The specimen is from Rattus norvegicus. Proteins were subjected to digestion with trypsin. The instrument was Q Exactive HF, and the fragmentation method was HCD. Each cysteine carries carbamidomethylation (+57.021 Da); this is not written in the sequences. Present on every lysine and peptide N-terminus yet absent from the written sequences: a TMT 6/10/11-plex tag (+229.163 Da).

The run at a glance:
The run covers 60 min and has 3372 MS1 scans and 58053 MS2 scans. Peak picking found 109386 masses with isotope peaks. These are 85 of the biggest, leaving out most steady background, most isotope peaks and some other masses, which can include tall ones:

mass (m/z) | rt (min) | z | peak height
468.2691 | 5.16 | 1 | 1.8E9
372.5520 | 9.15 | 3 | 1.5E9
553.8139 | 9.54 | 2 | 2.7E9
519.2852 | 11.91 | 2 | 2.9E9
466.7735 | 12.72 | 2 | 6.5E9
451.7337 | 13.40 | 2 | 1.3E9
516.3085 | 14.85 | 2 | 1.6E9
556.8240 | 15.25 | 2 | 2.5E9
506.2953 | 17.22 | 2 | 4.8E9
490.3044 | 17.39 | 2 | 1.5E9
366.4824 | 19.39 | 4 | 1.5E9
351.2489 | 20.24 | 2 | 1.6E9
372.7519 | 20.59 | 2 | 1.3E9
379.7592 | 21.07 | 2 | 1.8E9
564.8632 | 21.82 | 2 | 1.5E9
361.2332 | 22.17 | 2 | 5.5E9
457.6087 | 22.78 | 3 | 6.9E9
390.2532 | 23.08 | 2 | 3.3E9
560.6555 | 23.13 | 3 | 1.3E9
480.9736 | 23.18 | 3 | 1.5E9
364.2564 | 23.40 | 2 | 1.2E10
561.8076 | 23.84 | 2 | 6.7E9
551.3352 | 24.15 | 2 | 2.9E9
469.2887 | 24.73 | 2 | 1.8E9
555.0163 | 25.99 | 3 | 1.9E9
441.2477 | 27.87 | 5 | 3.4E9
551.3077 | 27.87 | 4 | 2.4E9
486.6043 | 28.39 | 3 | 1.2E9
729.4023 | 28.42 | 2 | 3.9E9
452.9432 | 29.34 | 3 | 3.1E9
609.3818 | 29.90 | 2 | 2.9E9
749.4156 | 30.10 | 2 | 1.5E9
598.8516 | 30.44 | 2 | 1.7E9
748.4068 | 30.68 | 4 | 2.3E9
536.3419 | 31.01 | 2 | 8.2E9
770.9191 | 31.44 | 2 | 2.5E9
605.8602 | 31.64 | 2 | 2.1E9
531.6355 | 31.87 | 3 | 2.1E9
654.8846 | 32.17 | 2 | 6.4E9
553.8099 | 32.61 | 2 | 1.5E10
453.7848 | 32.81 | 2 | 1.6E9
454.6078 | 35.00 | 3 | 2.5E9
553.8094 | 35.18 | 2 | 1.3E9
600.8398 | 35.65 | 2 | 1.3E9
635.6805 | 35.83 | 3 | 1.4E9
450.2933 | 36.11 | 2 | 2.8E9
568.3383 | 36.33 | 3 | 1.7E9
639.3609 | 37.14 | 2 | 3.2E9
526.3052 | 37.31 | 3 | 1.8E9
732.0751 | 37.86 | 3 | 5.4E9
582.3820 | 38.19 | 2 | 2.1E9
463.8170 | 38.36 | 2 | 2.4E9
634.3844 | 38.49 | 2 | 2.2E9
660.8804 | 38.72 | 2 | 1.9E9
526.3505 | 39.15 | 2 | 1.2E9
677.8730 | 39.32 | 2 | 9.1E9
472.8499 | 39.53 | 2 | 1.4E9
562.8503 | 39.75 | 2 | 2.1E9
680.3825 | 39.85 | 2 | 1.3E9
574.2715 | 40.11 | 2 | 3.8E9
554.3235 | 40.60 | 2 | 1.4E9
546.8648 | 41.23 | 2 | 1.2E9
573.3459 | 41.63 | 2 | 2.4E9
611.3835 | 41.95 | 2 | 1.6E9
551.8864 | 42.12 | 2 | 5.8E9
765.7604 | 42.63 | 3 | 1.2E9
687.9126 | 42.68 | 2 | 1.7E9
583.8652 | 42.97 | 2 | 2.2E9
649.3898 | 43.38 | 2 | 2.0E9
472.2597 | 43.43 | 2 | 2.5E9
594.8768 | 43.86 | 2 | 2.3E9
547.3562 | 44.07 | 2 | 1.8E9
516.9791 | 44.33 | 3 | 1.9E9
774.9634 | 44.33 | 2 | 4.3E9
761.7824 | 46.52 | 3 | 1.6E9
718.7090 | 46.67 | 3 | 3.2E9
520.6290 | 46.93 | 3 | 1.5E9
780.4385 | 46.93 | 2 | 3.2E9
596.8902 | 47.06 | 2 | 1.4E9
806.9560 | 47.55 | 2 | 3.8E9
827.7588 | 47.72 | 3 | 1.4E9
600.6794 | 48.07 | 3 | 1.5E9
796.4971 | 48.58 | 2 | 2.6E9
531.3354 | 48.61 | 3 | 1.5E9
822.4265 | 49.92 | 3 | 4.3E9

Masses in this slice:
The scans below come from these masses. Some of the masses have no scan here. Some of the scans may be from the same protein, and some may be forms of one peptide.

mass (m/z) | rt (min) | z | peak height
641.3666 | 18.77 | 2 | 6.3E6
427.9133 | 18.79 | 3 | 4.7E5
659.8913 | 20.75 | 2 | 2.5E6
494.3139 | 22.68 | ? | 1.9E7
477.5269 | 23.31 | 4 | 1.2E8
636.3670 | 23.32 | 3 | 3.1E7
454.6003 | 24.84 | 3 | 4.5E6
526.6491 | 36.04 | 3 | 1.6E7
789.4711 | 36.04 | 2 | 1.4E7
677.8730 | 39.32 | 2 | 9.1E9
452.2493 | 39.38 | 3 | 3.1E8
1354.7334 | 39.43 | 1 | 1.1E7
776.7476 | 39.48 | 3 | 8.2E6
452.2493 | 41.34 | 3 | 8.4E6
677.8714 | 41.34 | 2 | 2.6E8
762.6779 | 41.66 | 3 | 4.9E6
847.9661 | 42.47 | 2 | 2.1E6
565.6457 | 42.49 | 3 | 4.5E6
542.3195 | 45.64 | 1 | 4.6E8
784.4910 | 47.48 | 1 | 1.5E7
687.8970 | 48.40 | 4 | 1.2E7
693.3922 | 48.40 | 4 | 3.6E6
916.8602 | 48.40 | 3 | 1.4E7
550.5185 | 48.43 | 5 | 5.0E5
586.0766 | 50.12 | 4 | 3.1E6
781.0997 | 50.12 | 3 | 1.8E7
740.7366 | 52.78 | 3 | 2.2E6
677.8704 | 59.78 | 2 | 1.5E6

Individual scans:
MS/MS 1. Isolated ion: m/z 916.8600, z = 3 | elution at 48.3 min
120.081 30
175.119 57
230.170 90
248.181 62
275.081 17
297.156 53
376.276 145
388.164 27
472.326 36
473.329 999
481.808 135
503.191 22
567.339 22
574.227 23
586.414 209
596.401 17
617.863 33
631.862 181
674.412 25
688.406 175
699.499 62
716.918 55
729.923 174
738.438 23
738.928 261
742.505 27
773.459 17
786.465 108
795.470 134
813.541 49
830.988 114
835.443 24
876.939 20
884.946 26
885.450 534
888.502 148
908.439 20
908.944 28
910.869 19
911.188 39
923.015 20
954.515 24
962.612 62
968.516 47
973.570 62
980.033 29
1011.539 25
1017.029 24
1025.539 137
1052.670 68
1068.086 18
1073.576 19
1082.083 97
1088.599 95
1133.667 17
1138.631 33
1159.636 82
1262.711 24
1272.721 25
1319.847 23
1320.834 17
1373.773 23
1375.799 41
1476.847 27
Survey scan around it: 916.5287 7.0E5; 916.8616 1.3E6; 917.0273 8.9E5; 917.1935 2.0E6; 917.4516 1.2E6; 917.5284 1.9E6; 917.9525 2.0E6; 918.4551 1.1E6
Best hit: KFLDGNELTLADCNLLPK (high)
Protein: Chloride intracellular channel protein 1 (Clic1, Q6MG61)
Labelled peaks:
120.081: immonium F
230.170: intact tag
275.081: int CN
376.276: y1
388.164: int CNL
473.329: y2
481.808: b4(2+)
503.191: int DCNL
567.339: b6(2+)
586.414: y3
631.862: b7(2+)
688.406: b8(2+)
699.499: y4
729.923: b9-18(2+)
738.928: b9(2+)
786.465: b10-18(2+)
795.470: b10(2+)
813.541: y5
830.988: b11(2+)
888.502: b12(2+)
911.188: precursor-17(3+)
962.612: b4
968.516: b13(2+)
973.570: y6
1017.029: b14-17(2+)
1025.539: b14(2+)
1073.576: b15-17(2+)
1082.083: b15(2+)
1088.599: y7
1133.667: b6
1138.631: b16(2+)
1159.636: y8
1262.711: b7
1272.721: y9
1373.773: y10
1375.799: b8
1476.847: b9

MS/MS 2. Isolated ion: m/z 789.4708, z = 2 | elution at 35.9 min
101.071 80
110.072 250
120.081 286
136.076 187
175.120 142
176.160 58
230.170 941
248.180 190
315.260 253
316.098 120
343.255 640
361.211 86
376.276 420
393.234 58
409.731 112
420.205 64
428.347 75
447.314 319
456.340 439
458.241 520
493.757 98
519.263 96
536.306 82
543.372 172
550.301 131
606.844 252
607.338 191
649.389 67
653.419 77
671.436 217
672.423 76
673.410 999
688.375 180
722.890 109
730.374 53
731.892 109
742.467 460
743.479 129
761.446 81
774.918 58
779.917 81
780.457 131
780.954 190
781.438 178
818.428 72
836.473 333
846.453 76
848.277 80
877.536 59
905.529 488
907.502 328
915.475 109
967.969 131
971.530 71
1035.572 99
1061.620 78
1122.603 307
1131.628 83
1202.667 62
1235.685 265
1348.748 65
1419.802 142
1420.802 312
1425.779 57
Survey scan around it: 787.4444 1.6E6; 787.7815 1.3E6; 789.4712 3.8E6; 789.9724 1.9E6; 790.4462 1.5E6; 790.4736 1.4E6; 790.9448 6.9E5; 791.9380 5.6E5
Best hit: IISQAYPEAK (high)
Protein: Prolactin (Prl, P01237)
Labelled peaks:
101.071: immonium Q
136.076: immonium Y
230.170: intact tag
315.260: a1
343.255: b1
376.276: y1
409.731: y5-18(2+)
428.347: a2
447.314: y2
456.340: b2
543.372: b3
653.419: b4-18
671.436: b4
673.410: y4
742.467: b5
780.954: precursor-17(2+)
836.473: y5
877.536: a6
905.529: b6
907.502: y6
1035.572: y7
1122.603: y8
1131.628: b8
1202.667: b9
1235.685: y9

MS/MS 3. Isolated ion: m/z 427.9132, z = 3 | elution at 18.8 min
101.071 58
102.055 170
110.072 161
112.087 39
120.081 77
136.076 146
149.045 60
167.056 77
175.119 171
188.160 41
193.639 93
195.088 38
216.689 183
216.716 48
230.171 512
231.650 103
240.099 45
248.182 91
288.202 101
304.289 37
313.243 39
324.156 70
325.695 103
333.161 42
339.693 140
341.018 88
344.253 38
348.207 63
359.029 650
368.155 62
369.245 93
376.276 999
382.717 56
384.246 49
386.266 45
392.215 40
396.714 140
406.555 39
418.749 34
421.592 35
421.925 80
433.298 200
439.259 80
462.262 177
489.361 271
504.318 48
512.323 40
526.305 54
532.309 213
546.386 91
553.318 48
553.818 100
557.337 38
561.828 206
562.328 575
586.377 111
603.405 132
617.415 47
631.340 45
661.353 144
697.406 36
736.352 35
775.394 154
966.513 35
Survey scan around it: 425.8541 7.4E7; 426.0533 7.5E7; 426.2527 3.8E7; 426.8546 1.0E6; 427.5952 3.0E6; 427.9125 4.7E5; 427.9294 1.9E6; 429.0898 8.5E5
Best hit: SM[+15.9949]NSALGK (fairly high)
Protein: Aminoacyl tRNA synthase complex-interacting multifunctional protein 2 (Aimp2, Q32PX2)
Labelled peaks:
230.171: intact tag
376.276: y1
433.298: y2
546.386: y3
617.415: y4
736.352: b5

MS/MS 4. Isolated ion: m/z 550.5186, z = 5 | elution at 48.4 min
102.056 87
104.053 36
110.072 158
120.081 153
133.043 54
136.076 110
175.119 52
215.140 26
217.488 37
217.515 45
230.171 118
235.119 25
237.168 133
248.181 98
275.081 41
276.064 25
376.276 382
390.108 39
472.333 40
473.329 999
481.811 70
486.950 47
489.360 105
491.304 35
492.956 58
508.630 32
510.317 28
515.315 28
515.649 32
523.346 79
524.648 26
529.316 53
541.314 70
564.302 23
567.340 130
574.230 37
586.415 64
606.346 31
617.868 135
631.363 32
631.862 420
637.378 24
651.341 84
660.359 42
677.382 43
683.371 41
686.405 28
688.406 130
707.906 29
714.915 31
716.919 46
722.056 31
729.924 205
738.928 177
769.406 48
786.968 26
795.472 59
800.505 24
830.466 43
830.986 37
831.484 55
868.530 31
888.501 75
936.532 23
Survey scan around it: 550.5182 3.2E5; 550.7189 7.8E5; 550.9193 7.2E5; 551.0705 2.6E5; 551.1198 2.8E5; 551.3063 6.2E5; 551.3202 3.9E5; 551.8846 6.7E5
The same neutral mass as scan 1, in a different charge state and at about the same time. The peaks in common include scan 1's b8(2+), b9(2+), b10(2+), b11(2+), b12(2+), y1, y2 and y3.
Best hit: KFLDGNELTLADCNLLPK (high)
Protein: Chloride intracellular channel protein 1 (Clic1, Q6MG61)
Labelled peaks:
102.056: immonium E
120.081: immonium F
133.043: immonium C(cam)
215.140: int LT
230.171: intact tag
237.168: y2(2+)
275.081: int CN
276.064: int DC
376.276: y1
390.108: int DCN
473.329: y2
481.811: b4(2+)
510.317: b5(2+)
567.340: b6(2+)
586.415: y3
631.862: b7(2+)
688.406: b8(2+)
729.924: b9-18(2+)
738.928: b9(2+)
795.472: b10(2+)
830.986: b11(2+)
831.484: b11(2+) isotope
888.501: b12(2+)

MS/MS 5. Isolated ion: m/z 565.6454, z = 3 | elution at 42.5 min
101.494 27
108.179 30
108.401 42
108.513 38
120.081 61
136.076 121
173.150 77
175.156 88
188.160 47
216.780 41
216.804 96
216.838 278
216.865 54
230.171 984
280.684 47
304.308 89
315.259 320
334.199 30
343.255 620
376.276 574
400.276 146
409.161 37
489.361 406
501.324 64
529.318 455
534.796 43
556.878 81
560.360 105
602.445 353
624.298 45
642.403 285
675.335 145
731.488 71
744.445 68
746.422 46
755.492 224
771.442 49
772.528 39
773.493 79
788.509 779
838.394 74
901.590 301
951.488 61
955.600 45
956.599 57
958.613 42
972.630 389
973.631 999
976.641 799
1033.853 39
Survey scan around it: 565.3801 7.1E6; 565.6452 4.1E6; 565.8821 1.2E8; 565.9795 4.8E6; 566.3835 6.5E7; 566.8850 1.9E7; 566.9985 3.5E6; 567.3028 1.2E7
Best hit: GICDYLPSPSK (fairly high)
Protein: Ankyrin repeat and LEM domain-containing protein 2 (Ankle2, Q7TP65)
Labelled peaks:
136.076: immonium Y
230.171: intact tag
280.684: y3(2+)
376.276: y1
400.276: b2
560.360: y3
675.335: b4
744.445: y5
838.394: b5
951.488: b6

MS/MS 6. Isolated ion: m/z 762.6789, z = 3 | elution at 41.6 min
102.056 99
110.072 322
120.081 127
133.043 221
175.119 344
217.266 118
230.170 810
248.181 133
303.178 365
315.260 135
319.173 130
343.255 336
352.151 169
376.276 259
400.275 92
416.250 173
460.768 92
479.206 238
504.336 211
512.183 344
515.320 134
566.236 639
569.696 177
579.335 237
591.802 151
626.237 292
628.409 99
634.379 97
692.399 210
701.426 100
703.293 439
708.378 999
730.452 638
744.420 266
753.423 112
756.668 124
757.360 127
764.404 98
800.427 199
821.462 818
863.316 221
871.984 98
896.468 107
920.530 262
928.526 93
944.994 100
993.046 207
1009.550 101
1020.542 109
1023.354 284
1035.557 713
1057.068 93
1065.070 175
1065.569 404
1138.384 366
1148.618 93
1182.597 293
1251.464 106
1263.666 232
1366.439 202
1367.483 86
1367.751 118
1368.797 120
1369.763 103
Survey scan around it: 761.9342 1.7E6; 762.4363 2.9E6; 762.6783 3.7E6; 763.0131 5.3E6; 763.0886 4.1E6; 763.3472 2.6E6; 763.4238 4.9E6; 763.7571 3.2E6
Best hit: FTTELVDLDCCHSCSGR (high)
Protein: Ankyrin repeat and LEM domain-containing protein 2 (Ankle2, Q7TP65)
Labelled peaks:
102.056: immonium E
110.072: immonium H
120.081: immonium F
133.043: immonium C(cam)
175.119: y1
230.170: intact tag
319.173: y3
352.151: y6(2+)
479.206: y4
512.183: y8(2+)
566.236: y5
569.696: y9(2+)
579.335: b3
626.237: y10(2+)
703.293: y6
708.378: b4
756.668: precursor-18(3+)
821.462: b5
920.530: b6
1023.354: y8
1035.557: b7
1138.384: y9
1251.464: y10
1263.666: b9

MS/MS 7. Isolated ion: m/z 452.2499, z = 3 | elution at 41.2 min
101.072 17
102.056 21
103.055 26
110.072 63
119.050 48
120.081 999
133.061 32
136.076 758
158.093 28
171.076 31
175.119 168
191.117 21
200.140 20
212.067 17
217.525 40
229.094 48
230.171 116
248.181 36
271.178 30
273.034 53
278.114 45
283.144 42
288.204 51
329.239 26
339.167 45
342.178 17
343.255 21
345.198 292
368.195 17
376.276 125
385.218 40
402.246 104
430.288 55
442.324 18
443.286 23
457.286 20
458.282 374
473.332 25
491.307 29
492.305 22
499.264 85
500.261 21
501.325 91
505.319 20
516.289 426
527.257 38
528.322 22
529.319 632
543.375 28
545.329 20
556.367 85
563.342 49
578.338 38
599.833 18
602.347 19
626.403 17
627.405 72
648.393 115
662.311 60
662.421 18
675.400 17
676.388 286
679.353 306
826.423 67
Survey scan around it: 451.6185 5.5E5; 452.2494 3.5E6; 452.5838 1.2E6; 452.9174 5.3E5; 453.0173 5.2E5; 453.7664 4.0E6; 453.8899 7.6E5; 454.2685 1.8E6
Best hit: DLAFYNNIR (high)
Protein: Prolactin (Prl, P01237)
Labelled peaks:
120.081: immonium F
136.076: immonium Y
158.093: y1-17
175.119: y1
229.094: int NN
230.171: intact tag
271.178: y2-17
278.114: int YN
288.204: y2
342.178: int NNI
345.198: b1
385.218: y3-17
402.246: y3
430.288: a2
458.282: b2
499.264: y4-17
501.325: a3
516.289: y4
529.319: b3
648.393: a4
676.388: b4
679.353: y5
826.423: y6

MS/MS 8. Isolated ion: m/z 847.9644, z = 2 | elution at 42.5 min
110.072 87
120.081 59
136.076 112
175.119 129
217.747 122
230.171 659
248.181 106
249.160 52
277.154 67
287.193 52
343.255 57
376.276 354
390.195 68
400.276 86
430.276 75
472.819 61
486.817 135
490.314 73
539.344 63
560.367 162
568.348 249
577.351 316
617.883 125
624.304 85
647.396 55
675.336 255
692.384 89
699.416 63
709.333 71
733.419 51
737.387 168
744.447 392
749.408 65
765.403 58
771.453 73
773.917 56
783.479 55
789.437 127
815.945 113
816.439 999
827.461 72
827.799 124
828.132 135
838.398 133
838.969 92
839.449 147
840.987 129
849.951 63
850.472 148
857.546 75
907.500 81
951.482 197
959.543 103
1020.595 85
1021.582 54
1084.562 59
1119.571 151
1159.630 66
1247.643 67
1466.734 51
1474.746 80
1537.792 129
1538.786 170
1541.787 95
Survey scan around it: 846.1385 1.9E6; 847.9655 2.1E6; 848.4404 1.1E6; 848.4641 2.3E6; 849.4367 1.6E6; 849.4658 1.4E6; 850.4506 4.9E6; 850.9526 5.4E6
The same neutral mass as scan 5, at another charge and at about the same time. Recurring here: that scan's b2, b4, b5, b6, y1, y3 and y5.
Best hit: GICDYLPSPSK (high)
Protein: Ankyrin repeat and LEM domain-containing protein 2 (Ankle2, Q7TP65)
Labelled peaks:
136.076: immonium Y
230.171: intact tag
287.193: b1
376.276: y1
400.276: b2
560.367: y3
647.396: y4
675.336: b4
744.447: y5
838.398: b5
839.449: precursor-17(2+)
951.482: b6
1020.595: y7

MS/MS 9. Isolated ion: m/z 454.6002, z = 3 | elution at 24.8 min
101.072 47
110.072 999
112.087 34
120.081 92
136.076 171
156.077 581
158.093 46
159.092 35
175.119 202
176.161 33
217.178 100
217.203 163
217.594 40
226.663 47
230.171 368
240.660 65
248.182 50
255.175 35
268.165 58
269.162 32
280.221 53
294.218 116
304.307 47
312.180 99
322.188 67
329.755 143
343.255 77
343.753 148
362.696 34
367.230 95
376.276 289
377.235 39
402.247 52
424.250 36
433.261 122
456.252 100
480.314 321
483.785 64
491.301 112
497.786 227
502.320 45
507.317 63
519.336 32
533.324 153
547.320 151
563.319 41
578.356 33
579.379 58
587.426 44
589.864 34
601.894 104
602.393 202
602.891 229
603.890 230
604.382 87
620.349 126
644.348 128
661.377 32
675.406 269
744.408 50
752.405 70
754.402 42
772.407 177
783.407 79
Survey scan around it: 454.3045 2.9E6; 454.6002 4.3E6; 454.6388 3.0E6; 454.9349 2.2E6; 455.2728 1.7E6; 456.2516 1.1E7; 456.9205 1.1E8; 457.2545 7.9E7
Best hit: IHVYEDK (fairly high)
Protein: Ankyrin repeat and LEM domain-containing protein 2 (Ankle2, Q7TP65)
Labelled peaks:
110.072: immonium H
136.076: immonium Y
230.171: intact tag
240.660: b2(2+)
343.255: b1
376.276: y1
480.314: b2
491.301: y2
579.379: b3
620.349: y3
783.407: y4

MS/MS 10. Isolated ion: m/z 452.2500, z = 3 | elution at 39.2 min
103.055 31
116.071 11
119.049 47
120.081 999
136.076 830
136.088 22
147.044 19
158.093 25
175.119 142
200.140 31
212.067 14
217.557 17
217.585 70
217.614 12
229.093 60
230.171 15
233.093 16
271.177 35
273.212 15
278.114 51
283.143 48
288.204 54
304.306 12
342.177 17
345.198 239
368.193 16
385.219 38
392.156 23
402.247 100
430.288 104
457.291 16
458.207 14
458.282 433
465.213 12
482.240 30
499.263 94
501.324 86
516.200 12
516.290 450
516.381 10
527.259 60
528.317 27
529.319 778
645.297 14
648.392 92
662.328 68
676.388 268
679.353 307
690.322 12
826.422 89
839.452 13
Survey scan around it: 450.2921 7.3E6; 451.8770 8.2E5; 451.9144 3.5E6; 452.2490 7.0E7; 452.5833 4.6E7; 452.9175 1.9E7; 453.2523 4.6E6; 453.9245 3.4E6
Same precursor as scan 7, but 2 min earlier. Recurring here: that scan's b3, b4, y1, y2, y3, y4, y5 and y6.
Best hit: DLAFYNNIR (high)
Protein: Prolactin (Prl, P01237)
Labelled peaks:
120.081: immonium F
136.076: immonium Y
158.093: y1-17
175.119: y1
229.093: int NN
230.171: intact tag
271.177: y2-17
278.114: int YN
288.204: y2
342.177: int NNI
345.198: b1
385.219: y3-17
392.156: int YNN
402.247: y3
430.288: a2
458.282: b2
499.263: y4-17
501.324: a3
516.290: y4
529.319: b3
648.392: a4
662.328: y5-17
676.388: b4
679.353: y5
826.422: y6
839.452: b5

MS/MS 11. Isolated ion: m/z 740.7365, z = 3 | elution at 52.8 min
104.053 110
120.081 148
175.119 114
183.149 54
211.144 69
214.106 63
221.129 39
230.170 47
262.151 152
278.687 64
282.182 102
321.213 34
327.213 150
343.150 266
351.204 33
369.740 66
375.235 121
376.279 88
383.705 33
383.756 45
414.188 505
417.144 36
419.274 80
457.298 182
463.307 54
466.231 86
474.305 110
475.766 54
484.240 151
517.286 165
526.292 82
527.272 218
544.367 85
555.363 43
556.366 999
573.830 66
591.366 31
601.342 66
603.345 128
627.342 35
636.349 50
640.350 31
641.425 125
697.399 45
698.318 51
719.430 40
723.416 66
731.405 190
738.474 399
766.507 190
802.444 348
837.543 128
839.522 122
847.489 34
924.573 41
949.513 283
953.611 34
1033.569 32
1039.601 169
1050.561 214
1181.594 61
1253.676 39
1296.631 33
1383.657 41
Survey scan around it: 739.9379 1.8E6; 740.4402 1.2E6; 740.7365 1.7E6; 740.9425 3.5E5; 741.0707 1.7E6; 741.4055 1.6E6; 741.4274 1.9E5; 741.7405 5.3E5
Best hit: NLVPLASDMTFAQEVISR (high)
Protein: Engulfment and cell motility protein 3 (Elmo3, Q499U2)
Labelled peaks:
104.053: immonium M
120.081: immonium F
175.119: y1
183.149: int PL-28
211.144: int PL
230.170: intact tag
262.151: y2
282.182: int PLA
375.235: y3
457.298: b2
474.305: y4
484.240: int PLASD
556.366: b3
603.345: y5
731.405: y6
766.507: b5
802.444: y7
837.543: b6
924.573: b7
949.513: y8
1039.601: b8
1050.561: y9
1181.594: y10
1253.676: b10-18
1296.631: y11
1383.657: y12

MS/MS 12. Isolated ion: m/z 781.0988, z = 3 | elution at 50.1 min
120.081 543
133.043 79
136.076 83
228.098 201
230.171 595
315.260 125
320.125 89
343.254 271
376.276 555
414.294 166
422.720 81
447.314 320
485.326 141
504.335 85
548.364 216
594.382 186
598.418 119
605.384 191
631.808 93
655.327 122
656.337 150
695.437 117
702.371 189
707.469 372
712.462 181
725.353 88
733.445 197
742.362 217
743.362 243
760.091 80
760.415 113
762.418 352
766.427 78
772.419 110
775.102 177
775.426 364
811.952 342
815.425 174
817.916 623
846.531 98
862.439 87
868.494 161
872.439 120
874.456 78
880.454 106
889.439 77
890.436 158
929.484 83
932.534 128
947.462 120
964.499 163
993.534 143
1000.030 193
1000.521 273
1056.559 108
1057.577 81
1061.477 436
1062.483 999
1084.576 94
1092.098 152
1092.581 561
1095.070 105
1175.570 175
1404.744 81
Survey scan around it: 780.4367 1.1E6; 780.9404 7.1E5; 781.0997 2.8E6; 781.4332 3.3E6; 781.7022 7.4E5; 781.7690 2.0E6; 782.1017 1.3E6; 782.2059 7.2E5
Best hit: LAALNPESNTSGLDIFAK + a sodium ion in place of a proton (+21.982 Da) (site open) (fairly high)
Protein: Chloride intracellular channel protein 1 (Clic1, Q6MG61)
Labelled peaks:
120.081: immonium F
230.171: intact tag
315.260: a1
343.254: b1
376.276: y1
414.294: b2
447.314: y2
485.326: b3
594.382: y3
598.418: b4
695.437: b5-17
702.371: y11(2+)
707.469: y4
712.462: b5
775.102: precursor-18(3+)
775.426: precursor-17(3+)
815.425: y13(2+)
872.439: y14(2+)
964.499: y16(2+)
1000.030: y17(2+)
1084.576: y8-17

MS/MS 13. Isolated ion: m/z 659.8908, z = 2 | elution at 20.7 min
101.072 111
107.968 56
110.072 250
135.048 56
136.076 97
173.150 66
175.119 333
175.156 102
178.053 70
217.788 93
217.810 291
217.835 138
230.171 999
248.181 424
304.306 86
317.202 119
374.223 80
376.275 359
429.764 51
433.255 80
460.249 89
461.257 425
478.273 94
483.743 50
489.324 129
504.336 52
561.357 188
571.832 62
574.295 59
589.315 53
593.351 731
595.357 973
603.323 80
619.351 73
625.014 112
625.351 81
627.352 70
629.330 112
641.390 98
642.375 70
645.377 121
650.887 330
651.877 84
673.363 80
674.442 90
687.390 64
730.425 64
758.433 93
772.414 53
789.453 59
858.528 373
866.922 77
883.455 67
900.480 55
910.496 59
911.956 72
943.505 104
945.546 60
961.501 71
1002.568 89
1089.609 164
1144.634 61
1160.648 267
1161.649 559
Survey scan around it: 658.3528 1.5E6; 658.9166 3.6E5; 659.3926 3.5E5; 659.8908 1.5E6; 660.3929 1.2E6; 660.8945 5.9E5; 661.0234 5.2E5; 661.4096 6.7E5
Best hit: SGSPSLGQK (high)
Protein: Ankyrin repeat and LEM domain-containing protein 2 (Ankle2, Q7TP65)
Labelled peaks:
101.072: immonium Q
230.171: intact tag
317.202: b1
374.223: b2
376.275: y1
429.764: y6(2+)
433.255: a3
461.257: b3
504.336: y2
561.357: y3
650.887: precursor-18(2+)
674.442: y4
730.425: a6
758.433: b6
858.528: y6
943.505: b8
945.546: y7
1002.568: y8

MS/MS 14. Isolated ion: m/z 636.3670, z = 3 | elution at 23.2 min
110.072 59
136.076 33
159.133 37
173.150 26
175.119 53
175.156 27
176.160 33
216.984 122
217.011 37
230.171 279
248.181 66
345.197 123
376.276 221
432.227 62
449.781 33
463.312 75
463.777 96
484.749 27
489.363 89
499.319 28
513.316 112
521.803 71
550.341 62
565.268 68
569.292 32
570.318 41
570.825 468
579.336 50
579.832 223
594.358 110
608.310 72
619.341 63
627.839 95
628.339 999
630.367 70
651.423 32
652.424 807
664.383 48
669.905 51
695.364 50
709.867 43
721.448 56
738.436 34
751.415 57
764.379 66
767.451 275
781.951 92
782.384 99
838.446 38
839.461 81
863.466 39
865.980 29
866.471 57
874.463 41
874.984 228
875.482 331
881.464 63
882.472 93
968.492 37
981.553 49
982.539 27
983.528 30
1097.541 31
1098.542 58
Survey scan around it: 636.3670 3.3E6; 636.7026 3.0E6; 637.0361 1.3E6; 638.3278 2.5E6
Best hit: DSHKVDN[+0.9840]YLK (high)
Protein: Prolactin (Prl, P01237)
Labelled peaks:
110.072: immonium H
136.076: immonium Y
230.171: intact tag
345.197: b1
376.276: y1
432.227: b2
463.777: b4(2+)
489.363: y2
513.316: b5(2+)
569.292: b3
570.825: b6(2+)
628.339: b7(2+)
630.367: precursor-18(3+)
652.424: y3
669.905: y7(2+)
709.867: b8(2+)
738.436: y8(2+)
767.451: y4
781.951: y9(2+)
882.472: y5
981.553: y6

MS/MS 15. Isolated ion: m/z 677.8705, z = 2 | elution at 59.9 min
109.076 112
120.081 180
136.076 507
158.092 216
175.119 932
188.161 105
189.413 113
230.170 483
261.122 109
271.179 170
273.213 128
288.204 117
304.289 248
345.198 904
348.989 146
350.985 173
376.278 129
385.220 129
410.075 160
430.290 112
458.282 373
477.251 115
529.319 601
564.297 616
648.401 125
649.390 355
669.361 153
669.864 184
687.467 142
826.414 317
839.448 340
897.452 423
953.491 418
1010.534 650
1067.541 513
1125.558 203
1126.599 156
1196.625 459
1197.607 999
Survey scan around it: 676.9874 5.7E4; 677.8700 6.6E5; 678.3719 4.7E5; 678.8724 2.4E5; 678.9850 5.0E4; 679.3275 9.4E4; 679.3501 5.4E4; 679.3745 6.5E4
The same neutral mass as scan 7, at another charge, but 19 min later. The peaks in common include that scan's b1, b2, b3, y1, y2 and y6.
Best hit: DLAFYNNIR (high)
Protein: Prolactin (Prl, P01237)
Labelled peaks:
120.081: immonium F
136.076: immonium Y
158.092: y1-17
175.119: y1
230.170: intact tag
271.179: y2-17
288.204: y2
345.198: b1
385.220: y3-17
430.290: a2
458.282: b2
529.319: b3
669.361: precursor-17(2+)
669.864: precursor-17(2+) isotope
826.414: y6
839.448: b5
897.452: y7
953.491: b6
1010.534: y8
1067.541: b7

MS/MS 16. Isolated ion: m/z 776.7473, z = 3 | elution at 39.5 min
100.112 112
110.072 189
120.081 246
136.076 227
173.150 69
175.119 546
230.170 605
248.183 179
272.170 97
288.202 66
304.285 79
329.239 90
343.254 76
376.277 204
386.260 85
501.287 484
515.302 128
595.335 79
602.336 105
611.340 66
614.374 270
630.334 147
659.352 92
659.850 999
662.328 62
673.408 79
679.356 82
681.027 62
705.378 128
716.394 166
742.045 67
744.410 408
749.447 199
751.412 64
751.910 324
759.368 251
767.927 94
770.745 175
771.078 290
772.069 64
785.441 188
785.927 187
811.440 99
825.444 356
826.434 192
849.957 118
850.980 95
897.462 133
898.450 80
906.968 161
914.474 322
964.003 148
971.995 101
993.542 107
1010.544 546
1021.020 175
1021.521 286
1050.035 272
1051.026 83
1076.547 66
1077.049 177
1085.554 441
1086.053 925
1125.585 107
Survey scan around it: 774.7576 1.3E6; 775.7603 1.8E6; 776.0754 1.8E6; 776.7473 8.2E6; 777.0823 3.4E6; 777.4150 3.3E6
Compared with scan 10, this peptide measures about 973.49 Da heavier. Shared peaks include that scan's y1, y2, y5 and y6.
Best hit: GVDEESKDLAFYNNIR (high)
Protein: Prolactin (Prl, P01237)
Labelled peaks:
120.081: immonium F
136.076: immonium Y
175.119: y1
230.170: intact tag
288.202: y2
386.260: b2
501.287: b3
602.336: b7(2+)
630.334: b4
659.850: b8(2+)
662.328: y5-17
673.408: int SKDL
679.356: y5
716.394: b9(2+)
751.910: b10(2+)
759.368: b5
770.745: precursor-18(3+)
771.078: precursor-17(3+)
785.441: y11(2+)
825.444: b11(2+)
826.434: y6
849.957: y12(2+)
897.462: y7
898.450: b12-17(2+)
906.968: b12(2+)
914.474: y13(2+)
964.003: b13(2+)
971.995: y14(2+)
1010.544: y8
1021.020: b14(2+)
1021.521: y15(2+)
1125.585: y9

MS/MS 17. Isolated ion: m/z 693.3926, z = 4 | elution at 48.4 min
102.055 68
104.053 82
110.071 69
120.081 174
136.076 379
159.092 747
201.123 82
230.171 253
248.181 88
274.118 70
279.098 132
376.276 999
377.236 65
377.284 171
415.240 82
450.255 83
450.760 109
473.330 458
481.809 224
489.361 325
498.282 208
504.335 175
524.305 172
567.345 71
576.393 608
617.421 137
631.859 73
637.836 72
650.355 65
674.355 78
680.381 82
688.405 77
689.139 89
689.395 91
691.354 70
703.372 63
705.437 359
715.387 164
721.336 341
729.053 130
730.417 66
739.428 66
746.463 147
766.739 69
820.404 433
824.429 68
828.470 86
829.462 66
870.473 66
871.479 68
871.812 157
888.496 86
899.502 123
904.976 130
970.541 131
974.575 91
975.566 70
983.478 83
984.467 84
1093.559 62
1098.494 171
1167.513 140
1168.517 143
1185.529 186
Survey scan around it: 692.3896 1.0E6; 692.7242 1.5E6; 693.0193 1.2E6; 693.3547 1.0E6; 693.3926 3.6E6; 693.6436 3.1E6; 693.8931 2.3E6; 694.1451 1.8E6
Best hit: KFLDGNELTLADCNLLPK + a sodium ion in place of a proton (+21.982 Da) (site open) (low)
Protein: Chloride intracellular channel protein 1 (Clic1, Q6MG61), if the peptide is right
Labelled peaks:
102.055: immonium E
120.081: immonium F
230.171: intact tag
376.276: y1
473.330: y2
481.809: b4(2+)
567.345: b6(2+)
631.859: b7(2+)
688.405: b8(2+)
689.139: precursor-17(4+)
689.395: precursor-17(4+) isotope
730.417: b9-17(2+)
899.502: b12(2+)
904.976: y14(2+)
1093.559: y7-17

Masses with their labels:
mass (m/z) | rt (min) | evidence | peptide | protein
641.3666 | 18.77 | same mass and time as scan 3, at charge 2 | SM[+15.9949]NSALGK | Aimp2
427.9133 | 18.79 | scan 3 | SM[+15.9949]NSALGK | Aimp2
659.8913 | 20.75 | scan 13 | SGSPSLGQK | Ankle2
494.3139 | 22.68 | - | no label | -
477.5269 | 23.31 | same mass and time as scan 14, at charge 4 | DSHKVDN[+0.9840]YLK | Prl
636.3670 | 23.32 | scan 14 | DSHKVDN[+0.9840]YLK | Prl
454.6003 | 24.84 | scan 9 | IHVYEDK | Ankle2
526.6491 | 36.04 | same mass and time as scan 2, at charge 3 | IISQAYPEAK | Prl
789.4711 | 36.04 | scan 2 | IISQAYPEAK | Prl
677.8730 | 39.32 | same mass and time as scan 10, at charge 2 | DLAFYNNIR | Prl
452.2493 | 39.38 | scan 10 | DLAFYNNIR | Prl
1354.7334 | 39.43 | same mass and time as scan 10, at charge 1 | DLAFYNNIR | Prl
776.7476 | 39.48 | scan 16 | GVDEESKDLAFYNNIR | Prl
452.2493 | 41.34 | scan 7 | DLAFYNNIR | Prl
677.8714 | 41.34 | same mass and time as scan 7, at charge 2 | DLAFYNNIR | Prl
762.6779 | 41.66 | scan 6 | FTTELVDLDCCHSCSGR | Ankle2
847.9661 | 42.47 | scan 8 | GICDYLPSPSK | Ankle2
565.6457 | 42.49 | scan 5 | GICDYLPSPSK | Ankle2
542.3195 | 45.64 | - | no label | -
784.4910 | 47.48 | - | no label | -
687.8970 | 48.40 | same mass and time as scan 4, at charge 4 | KFLDGNELTLADCNLLPK | Clic1
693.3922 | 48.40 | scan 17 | KFLDGNELTLADCNLLPK and a sodium ion in place of a proton (+21.982 Da), position not fixed by the fragments (only a guess) | Clic1, if the peptide is right
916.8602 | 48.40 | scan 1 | KFLDGNELTLADCNLLPK | Clic1
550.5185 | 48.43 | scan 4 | KFLDGNELTLADCNLLPK | Clic1
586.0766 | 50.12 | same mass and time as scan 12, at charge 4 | LAALNPESNTSGLDIFAK with a sodium ion in place of a proton (+21.982 Da); the site is not settled | Clic1
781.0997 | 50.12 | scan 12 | LAALNPESNTSGLDIFAK and a sodium ion in place of a proton (+21.982 Da), position not fixed by the fragments | Clic1
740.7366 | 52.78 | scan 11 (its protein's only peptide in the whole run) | NLVPLASDMTFAQEVISR | Elmo3 (rests on one peptide)
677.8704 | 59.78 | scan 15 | DLAFYNNIR | Prl

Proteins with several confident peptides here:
- Scans 1, 4 and 12: 2 peptides of Chloride intracellular channel protein 1 (Clic1, Q6MG61). These scans cover residues 96-113 and 166-183 of its 241 residues. Scan 17 may belong here too.
- Scans 2, 7, 10, 14, 15 and 16: 4 peptides of Prolactin (Prl, P01237). These scans cover residues 160-169, 185-200 and 205-214 of its 226 residues.
- Scans 5, 6, 8, 9 and 13: 4 peptides of Ankyrin repeat and LEM domain-containing protein 2 (Ankle2, Q7TP65). These scans cover residues 224-230, 260-270, 688-696 and 902-918 of its 964 residues.